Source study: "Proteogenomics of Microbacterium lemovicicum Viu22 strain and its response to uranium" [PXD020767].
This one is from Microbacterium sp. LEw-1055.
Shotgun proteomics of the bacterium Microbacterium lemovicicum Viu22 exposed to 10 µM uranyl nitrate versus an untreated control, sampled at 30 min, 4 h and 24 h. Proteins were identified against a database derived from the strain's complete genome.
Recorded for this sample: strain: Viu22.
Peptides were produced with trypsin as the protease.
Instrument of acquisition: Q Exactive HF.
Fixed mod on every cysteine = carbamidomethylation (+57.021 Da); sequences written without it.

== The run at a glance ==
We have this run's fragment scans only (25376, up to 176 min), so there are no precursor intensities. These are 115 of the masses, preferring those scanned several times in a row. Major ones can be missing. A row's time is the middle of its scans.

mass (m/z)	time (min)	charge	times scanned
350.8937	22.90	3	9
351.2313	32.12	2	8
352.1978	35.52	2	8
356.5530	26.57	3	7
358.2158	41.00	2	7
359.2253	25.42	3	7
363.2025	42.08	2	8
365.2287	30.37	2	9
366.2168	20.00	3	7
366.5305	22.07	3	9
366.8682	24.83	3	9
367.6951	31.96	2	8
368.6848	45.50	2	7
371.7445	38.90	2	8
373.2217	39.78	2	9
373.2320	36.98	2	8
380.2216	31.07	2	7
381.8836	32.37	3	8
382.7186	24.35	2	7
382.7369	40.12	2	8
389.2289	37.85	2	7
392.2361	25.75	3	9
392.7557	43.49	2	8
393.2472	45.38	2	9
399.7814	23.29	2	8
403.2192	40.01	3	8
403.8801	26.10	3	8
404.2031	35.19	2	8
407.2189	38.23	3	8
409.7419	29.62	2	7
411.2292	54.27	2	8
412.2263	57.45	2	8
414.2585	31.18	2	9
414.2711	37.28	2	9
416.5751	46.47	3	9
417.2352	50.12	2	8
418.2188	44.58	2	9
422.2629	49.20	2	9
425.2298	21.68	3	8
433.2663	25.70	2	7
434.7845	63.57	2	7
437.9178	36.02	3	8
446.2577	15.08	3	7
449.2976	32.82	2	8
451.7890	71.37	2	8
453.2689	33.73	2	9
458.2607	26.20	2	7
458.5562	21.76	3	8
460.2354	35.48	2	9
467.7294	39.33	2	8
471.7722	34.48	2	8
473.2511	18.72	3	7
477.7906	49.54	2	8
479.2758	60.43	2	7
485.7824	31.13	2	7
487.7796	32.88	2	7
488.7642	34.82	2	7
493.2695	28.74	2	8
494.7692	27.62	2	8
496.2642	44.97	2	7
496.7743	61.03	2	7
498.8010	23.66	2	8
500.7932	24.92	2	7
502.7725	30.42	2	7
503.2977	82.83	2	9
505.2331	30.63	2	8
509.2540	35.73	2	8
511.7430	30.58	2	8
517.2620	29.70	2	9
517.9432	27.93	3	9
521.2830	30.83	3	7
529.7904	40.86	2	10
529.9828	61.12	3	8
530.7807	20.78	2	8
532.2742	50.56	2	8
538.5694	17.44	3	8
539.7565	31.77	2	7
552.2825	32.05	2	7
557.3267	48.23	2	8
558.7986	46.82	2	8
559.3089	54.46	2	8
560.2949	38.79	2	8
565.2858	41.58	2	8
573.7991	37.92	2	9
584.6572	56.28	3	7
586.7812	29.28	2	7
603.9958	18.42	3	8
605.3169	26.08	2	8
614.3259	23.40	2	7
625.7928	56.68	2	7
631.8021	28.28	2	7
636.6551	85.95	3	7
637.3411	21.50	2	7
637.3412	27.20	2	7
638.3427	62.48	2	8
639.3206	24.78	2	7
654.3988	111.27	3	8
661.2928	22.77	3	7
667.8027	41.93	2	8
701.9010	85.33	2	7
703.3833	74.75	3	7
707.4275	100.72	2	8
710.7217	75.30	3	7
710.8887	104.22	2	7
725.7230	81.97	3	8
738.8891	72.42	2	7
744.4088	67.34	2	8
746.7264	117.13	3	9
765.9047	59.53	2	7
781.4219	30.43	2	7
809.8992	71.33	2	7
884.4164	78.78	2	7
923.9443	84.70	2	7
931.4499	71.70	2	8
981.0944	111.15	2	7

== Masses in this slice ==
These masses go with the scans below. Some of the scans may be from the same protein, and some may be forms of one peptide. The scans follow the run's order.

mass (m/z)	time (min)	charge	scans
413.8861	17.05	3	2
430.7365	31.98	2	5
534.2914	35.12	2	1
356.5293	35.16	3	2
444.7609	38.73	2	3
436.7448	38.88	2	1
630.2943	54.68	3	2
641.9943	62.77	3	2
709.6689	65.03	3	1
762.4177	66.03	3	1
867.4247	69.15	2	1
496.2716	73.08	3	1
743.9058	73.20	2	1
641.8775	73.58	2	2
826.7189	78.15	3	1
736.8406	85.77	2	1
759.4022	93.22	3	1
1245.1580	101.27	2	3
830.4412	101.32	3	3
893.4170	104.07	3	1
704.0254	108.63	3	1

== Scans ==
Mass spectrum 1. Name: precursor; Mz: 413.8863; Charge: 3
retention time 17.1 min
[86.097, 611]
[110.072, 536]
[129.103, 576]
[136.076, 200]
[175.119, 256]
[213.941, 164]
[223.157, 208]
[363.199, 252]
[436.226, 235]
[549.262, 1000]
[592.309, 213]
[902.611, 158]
What each peak is:
175.12 y1
363.20 y3
549.26 y5
436.23 b5
592.31 b7
223.16 a2
86.10 imm. L/I
110.07 imm. H
Ranking:
1. HIAGGVGVGESTR	90%
Source protein: Homoserine dehydrogenase (NS220_16740, A0A147ETA1, Microbacterium testaceum)

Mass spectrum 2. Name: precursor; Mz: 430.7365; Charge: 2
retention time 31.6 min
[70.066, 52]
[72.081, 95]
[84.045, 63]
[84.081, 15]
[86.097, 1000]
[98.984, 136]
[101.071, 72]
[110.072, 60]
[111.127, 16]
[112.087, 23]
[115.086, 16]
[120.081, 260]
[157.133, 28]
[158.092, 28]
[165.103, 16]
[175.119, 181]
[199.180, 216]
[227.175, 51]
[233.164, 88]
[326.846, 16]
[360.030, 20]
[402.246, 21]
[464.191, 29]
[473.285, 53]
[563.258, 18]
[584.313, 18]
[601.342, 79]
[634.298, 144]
What each peak is:
175.12 y1
464.19 y3
563.26 y4
634.30 y5
227.18 b2
158.09 y1-NH3
199.18 a2
72.08 imm. V
84.05 imm. E-H2O
86.10 imm. L/I
112.09 imm. R-NH3
Ranking:
1. LLAVCER	95%
Source protein: Homoserine dehydrogenase (NS220_16740, A0A147ETA1, Microbacterium testaceum)

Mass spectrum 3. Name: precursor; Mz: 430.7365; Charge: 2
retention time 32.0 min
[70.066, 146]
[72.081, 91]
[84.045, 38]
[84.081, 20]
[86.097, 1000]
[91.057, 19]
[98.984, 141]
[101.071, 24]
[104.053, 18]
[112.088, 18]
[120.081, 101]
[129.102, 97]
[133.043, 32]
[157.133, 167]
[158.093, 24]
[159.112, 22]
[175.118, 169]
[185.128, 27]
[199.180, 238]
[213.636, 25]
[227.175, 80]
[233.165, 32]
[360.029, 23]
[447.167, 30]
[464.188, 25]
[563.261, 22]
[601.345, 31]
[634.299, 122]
The same precursor as scan 2 and at about the same time. Shared peaks include that scan's b2, y1, y3, y4 and y5.
What each peak is:
175.12 y1
464.19 y3
563.26 y4
634.30 y5
227.18 b2
158.09 y1-NH3
447.17 y3-NH3
199.18 a2
157.13 internal-LA-CO
185.13 internal-LA
72.08 imm. V
84.05 imm. E-H2O
86.10 imm. L/I
112.09 imm. R-NH3
133.04 imm. C(cam)
Ranking:
1. LLAVCER	95%
Source protein: Homoserine dehydrogenase (NS220_16740, A0A147ETA1, Microbacterium testaceum)

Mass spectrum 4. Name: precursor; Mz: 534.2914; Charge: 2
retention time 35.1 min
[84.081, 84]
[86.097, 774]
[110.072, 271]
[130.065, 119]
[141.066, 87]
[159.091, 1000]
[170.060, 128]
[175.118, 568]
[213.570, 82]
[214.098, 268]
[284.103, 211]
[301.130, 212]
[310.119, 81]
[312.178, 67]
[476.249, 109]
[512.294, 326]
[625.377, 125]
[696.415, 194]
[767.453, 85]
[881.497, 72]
What each peak is:
175.12 y1
312.18 y2
512.29 y4
625.38 y5
696.42 y6
767.45 y7
881.50 y8
301.13 b2
284.10 b2-NH3
86.10 imm. L/I
110.07 imm. H
159.09 imm. W
Ranking:
1. WNAAITVHR	99%
Source protein: Pyruvate dehydrogenase (Acetyl-transferring), homodimeric type (aceE, A0ACD4BAR4, Microbacterium maritypicum)

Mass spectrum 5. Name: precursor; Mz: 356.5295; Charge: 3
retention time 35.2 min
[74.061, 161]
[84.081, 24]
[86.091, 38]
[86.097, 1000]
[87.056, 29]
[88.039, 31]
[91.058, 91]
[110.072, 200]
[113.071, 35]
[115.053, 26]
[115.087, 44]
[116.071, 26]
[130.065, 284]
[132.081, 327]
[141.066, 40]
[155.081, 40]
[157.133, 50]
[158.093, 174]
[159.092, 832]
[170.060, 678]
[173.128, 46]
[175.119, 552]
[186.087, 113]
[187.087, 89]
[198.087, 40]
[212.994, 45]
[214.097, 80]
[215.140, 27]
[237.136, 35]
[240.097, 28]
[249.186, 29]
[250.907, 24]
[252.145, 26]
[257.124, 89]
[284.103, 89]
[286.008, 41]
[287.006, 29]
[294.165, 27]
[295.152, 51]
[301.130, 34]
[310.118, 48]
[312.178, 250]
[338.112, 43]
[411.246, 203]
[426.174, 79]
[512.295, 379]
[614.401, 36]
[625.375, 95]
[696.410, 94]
Same neutral mass as scan 4, at another charge and at about the same time. Shared peaks include that scan's b2, y1, y2, y4, y5 and y6.
What each peak is:
175.12 y1
312.18 y2
411.25 y3
512.30 y4
625.38 y5
696.41 y6
301.13 b2
158.09 y1-NH3
294.17 y2-H2O
295.15 y2-NH3
284.10 b2-NH3
426.17 b4-NH3
186.09 internal-NA
215.14 internal-IT
237.14 internal-VH
257.12 internal-NAA
74.06 imm. T
86.10 imm. L/I
87.06 imm. N
110.07 imm. H
159.09 imm. W
Ranking:
1. WNAAITVHR	99%
Source protein: Pyruvate dehydrogenase (Acetyl-transferring), homodimeric type (aceE, A0ACD4BAR4, Microbacterium maritypicum)

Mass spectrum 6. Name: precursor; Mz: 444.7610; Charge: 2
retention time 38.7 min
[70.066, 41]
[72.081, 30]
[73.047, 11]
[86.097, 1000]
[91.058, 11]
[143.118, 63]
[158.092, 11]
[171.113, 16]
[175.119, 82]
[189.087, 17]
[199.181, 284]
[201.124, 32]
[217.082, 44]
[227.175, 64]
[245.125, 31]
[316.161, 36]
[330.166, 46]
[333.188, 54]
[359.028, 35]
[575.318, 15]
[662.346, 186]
What each peak is:
175.12 y1
333.19 y3
575.32 y5
662.35 y6
227.18 b2
158.09 y1-NH3
245.13 y2-NH3
316.16 y3-NH3
199.18 a2
189.09 internal-SE-CO
201.12 internal-LS
217.08 internal-SE
330.17 internal-LSE
86.10 imm. L/I
Ranking:
1. LLSEIASR	99%

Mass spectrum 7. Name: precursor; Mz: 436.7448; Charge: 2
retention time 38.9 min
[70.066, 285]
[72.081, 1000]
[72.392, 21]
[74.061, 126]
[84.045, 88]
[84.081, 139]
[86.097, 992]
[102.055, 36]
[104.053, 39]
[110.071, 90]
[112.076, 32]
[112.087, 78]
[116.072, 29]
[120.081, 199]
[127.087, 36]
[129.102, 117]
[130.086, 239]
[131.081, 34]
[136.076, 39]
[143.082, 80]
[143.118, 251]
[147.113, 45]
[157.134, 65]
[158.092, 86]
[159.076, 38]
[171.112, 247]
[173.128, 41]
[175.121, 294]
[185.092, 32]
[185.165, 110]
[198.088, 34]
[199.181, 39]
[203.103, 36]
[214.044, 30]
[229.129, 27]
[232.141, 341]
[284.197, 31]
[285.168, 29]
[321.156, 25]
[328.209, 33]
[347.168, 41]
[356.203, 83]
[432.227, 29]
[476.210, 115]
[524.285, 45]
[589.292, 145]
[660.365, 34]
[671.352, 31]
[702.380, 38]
What each peak is:
175.12 y1
232.14 y2
347.17 y3
476.21 y4
589.29 y5
702.38 y6
171.11 b2
284.20 b3
158.09 y1-NH3
143.12 a2
72.08 imm. V
84.05 imm. E-H2O
86.10 imm. L/I
102.06 imm. E
112.09 imm. R-NH3
Ranking:
1. VALLEDGR	99%

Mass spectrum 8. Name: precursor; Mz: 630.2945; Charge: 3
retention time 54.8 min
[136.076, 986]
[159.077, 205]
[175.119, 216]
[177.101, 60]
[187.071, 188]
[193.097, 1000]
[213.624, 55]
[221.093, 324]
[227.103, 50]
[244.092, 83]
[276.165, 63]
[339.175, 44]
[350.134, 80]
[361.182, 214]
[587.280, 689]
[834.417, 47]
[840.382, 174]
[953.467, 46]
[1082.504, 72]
What each peak is:
175.12 y1
361.18 y3
587.28 y5
221.09 b2
350.13 b3
193.10 a2
159.08 internal-AD-CO
187.07 internal-AD
227.10 internal-PE
244.09 internal-ADG
136.08 imm. Y
Ranking:
1. GYEIPRADGDLDPEGER	90%

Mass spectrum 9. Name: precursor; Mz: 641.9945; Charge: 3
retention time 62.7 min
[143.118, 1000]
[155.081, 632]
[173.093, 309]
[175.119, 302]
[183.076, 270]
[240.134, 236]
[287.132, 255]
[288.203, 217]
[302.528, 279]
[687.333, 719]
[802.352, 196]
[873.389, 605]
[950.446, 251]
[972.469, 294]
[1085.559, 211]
What each peak is:
175.12 y1
687.33 y6
802.35 y7
873.39 y8
972.47 y9
1085.56 y10
143.12 a2
Ranking:
1. GIPDGQASIIVADGNFHGR	90%

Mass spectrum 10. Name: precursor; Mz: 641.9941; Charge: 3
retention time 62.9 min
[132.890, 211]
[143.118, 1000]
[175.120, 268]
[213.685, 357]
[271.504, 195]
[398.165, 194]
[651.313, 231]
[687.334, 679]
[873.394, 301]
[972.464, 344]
The same precursor as scan 9 and at about the same time. The peaks in common include that scan's y1, y6, y8 and y9.
What each peak is:
175.12 y1
687.33 y6
873.39 y8
972.46 y9
143.12 a2
398.17 internal-PDGQ
Ranking:
1. GIPDGQASIIVADGNFHGR	60%

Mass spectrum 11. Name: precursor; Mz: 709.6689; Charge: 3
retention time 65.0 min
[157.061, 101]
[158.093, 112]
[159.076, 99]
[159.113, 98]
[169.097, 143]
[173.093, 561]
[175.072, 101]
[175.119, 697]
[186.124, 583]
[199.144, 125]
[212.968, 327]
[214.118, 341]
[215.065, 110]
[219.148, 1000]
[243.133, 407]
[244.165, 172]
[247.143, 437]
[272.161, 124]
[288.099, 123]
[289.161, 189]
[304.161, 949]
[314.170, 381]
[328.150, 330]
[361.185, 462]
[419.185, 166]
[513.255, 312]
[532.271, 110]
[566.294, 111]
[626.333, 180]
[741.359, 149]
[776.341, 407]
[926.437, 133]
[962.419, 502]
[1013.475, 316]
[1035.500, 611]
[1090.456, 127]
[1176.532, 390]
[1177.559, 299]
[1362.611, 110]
What each peak is:
175.12 y1
289.16 y3
513.26 y5
626.33 y6
741.36 y7
926.44 y9
1013.48 y10
1176.53 y11
247.14 b2
361.19 b3
158.09 y1-NH3
219.15 a2
Ranking:
1. FVNVSSMSVYSNADLSHGGR	99%

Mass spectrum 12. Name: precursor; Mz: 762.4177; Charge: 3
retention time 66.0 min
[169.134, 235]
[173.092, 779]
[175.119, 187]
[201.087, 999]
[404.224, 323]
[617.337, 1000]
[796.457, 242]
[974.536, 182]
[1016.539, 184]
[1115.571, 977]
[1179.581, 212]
What each peak is:
175.12 y1
617.34 y5
974.54 y8
796.46 b7
1115.57 b10
173.09 internal-AE-CO
201.09 internal-AE
Ranking:
1. RAEQVVLFGDPVTQKPTPFR	90%

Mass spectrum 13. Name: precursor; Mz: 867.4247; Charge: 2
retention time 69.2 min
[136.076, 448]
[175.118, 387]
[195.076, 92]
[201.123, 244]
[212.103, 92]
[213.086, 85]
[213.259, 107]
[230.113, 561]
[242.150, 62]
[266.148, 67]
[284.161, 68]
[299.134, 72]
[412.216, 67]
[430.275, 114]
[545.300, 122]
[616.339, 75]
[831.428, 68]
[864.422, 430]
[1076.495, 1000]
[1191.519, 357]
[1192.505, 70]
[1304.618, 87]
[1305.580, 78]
What each peak is:
175.12 y1
545.30 y5
864.42 y8
1076.50 y10
1191.52 y11
1304.62 y12
201.12 b2
284.16 b3-H2O
412.22 b4-H2O
212.10 internal-TQ-H2O
213.09 internal-DP
230.11 internal-TQ
242.15 internal-QI
Ranking:
1. ISTQIDPDFGDEAAVR	90%

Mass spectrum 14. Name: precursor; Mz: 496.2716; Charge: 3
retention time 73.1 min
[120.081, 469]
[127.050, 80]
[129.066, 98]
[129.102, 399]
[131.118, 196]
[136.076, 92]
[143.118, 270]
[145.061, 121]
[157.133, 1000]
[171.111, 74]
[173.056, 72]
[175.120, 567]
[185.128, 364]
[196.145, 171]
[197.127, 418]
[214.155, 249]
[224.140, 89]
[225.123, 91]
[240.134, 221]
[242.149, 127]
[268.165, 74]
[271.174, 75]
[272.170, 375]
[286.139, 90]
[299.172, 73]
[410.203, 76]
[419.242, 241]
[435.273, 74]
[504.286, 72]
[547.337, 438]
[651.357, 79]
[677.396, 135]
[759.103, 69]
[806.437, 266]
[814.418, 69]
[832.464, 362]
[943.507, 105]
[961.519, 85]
What each peak is:
175.12 y1
272.17 y2
419.24 y3
547.34 y4
832.46 y7
173.06 b2
286.14 b3
943.51 y8-NH3
677.40 y12-H2O 2+
145.06 a2
299.17 internal-GLQ
120.08 imm. F
Ranking:
1. DGLQIQGLDKFPR	99%

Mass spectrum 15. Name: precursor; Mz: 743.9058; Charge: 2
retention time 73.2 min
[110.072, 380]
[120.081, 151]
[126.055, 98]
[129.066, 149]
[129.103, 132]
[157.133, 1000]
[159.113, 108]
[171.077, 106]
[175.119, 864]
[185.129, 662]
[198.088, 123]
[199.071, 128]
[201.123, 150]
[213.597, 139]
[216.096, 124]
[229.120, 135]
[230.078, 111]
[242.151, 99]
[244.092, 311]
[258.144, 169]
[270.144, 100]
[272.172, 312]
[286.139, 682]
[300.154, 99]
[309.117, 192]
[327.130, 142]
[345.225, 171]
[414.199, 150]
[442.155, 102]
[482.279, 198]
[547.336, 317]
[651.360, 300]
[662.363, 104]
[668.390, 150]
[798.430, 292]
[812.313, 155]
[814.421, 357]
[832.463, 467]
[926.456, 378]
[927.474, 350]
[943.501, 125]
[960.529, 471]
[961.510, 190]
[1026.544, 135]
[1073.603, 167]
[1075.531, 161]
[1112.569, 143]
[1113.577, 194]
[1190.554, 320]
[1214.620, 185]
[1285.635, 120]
The same neutral mass as scan 14, in a different charge state and at about the same time. The peaks in common include scan 14's b3, y1, y2, y4 and y7.
What each peak is:
175.12 y1
272.17 y2
547.34 y4
662.36 y5
832.46 y7
960.53 y8
1073.60 y9
286.14 b3
414.20 b4
943.50 y8-NH3
258.14 a3
120.08 imm. F
Ranking:
1. DGLQIQGLDKFPR	99%

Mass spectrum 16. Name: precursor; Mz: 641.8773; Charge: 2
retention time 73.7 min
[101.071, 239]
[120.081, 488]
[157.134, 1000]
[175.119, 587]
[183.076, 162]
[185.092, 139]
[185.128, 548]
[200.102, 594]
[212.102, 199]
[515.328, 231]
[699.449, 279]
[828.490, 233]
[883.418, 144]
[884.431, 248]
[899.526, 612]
What each peak is:
175.12 y1
515.33 y5
699.45 y7
828.49 y8
899.53 y9
185.13 b2
157.13 a2
200.10 internal-AQ
101.07 imm. Q
Ranking:
1. AIAQAEALVLGAR	99%

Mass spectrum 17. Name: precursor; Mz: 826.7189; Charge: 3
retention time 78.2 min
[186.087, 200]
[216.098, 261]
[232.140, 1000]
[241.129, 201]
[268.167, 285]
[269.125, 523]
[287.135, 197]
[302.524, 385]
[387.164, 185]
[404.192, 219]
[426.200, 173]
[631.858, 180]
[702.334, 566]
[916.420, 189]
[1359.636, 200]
What each peak is:
232.14 y2
702.33 y6
916.42 y8
186.09 b3
287.14 b4
269.13 b4-H2O
216.10 internal-GGT
268.17 internal-PAV
404.19 internal-FNAA
Ranking:
1. AGGTYPAVFNAANEQAVDAFHDGR	60%

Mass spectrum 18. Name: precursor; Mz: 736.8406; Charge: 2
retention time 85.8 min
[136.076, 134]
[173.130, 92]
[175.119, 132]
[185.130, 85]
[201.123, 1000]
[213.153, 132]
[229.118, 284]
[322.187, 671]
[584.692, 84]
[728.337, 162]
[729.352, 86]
What each peak is:
175.12 y1
322.19 y2
728.34 y6
229.12 b2
201.12 a2
136.08 imm. Y
Ranking:
1. DIDADTLGAYDFR isolated at M+1	90%

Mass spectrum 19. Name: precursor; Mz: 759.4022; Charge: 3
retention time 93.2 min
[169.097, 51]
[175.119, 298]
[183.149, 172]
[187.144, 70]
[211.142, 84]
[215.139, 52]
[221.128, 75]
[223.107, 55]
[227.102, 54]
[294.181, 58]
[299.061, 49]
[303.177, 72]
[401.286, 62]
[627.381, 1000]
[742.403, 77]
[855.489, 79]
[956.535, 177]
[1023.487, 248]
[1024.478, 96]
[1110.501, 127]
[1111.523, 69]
What each peak is:
175.12 y1
401.29 y3
627.38 y5
742.40 y6
855.49 y7
956.54 y8
1023.49 b9
1110.50 b10
223.11 a2
169.10 internal-PA
183.15 internal-PL-CO
187.14 internal-LT-CO
211.14 internal-PL
215.14 internal-LT
227.10 internal-PE
Ranking:
1. YSLGRYPADSPLTLDPELLR	90%

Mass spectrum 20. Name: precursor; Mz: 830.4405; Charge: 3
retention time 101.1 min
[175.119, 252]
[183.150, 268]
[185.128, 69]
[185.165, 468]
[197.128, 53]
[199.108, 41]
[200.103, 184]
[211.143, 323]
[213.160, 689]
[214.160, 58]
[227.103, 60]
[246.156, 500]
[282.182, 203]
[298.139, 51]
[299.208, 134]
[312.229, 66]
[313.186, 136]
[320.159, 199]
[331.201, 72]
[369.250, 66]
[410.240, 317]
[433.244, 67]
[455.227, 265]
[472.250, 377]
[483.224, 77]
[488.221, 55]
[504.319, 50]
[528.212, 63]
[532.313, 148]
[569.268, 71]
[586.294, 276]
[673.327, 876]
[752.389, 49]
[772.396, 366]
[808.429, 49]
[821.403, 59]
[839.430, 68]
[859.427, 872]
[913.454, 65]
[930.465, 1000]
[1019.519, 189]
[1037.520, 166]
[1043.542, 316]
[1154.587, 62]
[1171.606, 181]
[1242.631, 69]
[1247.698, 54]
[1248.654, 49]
What each peak is:
175.12 y1
246.16 y2
472.25 y4
586.29 y5
673.33 y6
772.40 y7
859.43 y8
930.47 y9
1043.54 y10
1171.61 y11
213.16 b2
312.23 b3
369.25 b4
532.31 b5
839.43 b8
455.23 y4-NH3
569.27 y5-NH3
1154.59 y11-NH3
1019.52 b10-H2O
185.17 a2
504.32 a5
183.15 internal-PL-CO
185.13 internal-LA
199.11 internal-PT
200.10 internal-AQ
211.14 internal-PL
227.10 internal-PE
282.18 internal-PLA
298.14 internal-PEA
313.19 internal-LAQ
320.16 internal-VGY
410.24 internal-PLAQ
433.24 internal-LVGY
483.22 internal-VGYY
Ranking:
1. VLVGYYGSPTPLAQLASVSNPEAR	99%

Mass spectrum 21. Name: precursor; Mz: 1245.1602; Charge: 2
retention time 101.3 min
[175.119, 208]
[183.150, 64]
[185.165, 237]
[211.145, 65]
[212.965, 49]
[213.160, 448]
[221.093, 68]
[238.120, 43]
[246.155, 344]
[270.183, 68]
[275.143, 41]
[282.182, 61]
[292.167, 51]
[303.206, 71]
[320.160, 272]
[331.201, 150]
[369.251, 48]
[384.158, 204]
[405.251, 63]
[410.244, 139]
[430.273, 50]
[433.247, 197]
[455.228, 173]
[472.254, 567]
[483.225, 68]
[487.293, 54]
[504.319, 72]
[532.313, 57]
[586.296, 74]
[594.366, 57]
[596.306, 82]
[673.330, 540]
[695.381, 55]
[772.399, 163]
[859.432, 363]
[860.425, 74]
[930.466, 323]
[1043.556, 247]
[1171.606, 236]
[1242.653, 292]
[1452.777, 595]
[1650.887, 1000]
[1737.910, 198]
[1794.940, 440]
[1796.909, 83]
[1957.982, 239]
Same neutral mass as scan 20, in a different charge state and at about the same time. Recurring here: that scan's y4, y5, y6, y7, y8, y9, y10 and y11.
What each peak is:
175.12 y1
246.16 y2
472.25 y4
586.30 y5
673.33 y6
772.40 y7
859.43 y8
930.47 y9
1043.56 y10
1171.61 y11
1242.65 y12
1452.78 y14
1650.89 y16
1737.91 y17
1794.94 y18
1957.98 y19
213.16 b2
369.25 b4
532.31 b5
695.38 b6
455.23 y4-NH3
185.17 a2
504.32 a5
183.15 internal-PL-CO
211.15 internal-PL
221.09 internal-GY
270.18 internal-LVG
282.18 internal-PLA
320.16 internal-VGY
384.16 internal-GYY
410.24 internal-PLAQ
433.25 internal-LVGY
483.23 internal-VGYY
594.37 internal-PLAQLA
Ranking:
1. VLVGYYGSPTPLAQLASVSNPEAR	99%

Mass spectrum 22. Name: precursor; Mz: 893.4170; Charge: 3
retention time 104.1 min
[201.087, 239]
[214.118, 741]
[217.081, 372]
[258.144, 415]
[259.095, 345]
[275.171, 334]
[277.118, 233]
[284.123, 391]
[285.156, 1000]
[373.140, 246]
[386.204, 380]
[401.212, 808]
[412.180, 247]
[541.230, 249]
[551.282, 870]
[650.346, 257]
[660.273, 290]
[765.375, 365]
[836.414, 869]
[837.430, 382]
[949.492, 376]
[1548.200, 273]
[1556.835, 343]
What each peak is:
275.17 y2
551.28 y4
650.35 y5
765.38 y6
836.41 y7
949.49 y8
217.08 b2
660.27 b7
258.14 y2-NH3
386.20 y3-H2O
201.09 internal-AE
277.12 internal-FE
284.12 internal-PAD
412.18 internal-PADQ
Ranking:
1. TDTSSPAPADQEISAEEIADVFEQK	90%

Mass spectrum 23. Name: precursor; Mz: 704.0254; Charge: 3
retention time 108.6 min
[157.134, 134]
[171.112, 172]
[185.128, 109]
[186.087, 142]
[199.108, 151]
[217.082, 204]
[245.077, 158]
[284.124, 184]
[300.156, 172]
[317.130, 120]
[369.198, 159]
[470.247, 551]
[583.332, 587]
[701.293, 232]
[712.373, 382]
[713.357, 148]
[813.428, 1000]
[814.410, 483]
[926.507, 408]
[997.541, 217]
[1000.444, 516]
What each peak is:
369.20 y3
470.25 y4
583.33 y5
712.37 y6
813.43 y7
926.51 y8
997.54 y9
199.11 b2
701.29 b7
1000.44 b10
171.11 a2
157.13 internal-IA-CO
185.13 internal-IA
186.09 internal-GQ
284.12 internal-PGE
300.16 internal-IAD
317.13 internal-MGQ
Ranking:
1. TPGEMGQIADLALTELTHGR	99%

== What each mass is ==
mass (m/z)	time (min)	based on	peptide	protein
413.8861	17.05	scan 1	HIAGGVGVGESTR	Homoserine dehydrogenase (A0A147ETA1)
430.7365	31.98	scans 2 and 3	LLAVCER	Homoserine dehydrogenase (A0A147ETA1)
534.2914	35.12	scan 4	WNAAITVHR	aceE
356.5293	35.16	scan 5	WNAAITVHR	aceE
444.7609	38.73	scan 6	LLSEIASR	-
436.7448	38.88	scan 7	VALLEDGR	-
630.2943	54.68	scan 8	GYEIPRADGDLDPEGER	-
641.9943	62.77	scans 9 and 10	GIPDGQASIIVADGNFHGR	-
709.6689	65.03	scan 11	FVNVSSMSVYSNADLSHGGR	-
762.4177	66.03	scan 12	RAEQVVLFGDPVTQKPTPFR	-
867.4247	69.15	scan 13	ISTQIDPDFGDEAAVR	-
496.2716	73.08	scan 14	DGLQIQGLDKFPR	-
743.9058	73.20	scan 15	DGLQIQGLDKFPR	-
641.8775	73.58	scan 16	AIAQAEALVLGAR	-
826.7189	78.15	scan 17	AGGTYPAVFNAANEQAVDAFHDGR (uncertain)	-
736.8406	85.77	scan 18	DIDADTLGAYDFR isolated at M+1	-
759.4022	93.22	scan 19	YSLGRYPADSPLTLDPELLR	-
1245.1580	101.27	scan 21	VLVGYYGSPTPLAQLASVSNPEAR	-
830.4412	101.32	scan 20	VLVGYYGSPTPLAQLASVSNPEAR	-
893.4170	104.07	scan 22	TDTSSPAPADQEISAEEIADVFEQK	-
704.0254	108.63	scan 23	TPGEMGQIADLALTELTHGR	-

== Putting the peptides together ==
- Scans 1, 2 and 3: 2 peptides of Homoserine dehydrogenase (NS220_16740, A0A147ETA1, Microbacterium testaceum). These scans cover residues 249-255 and 327-339 of its 454 residues.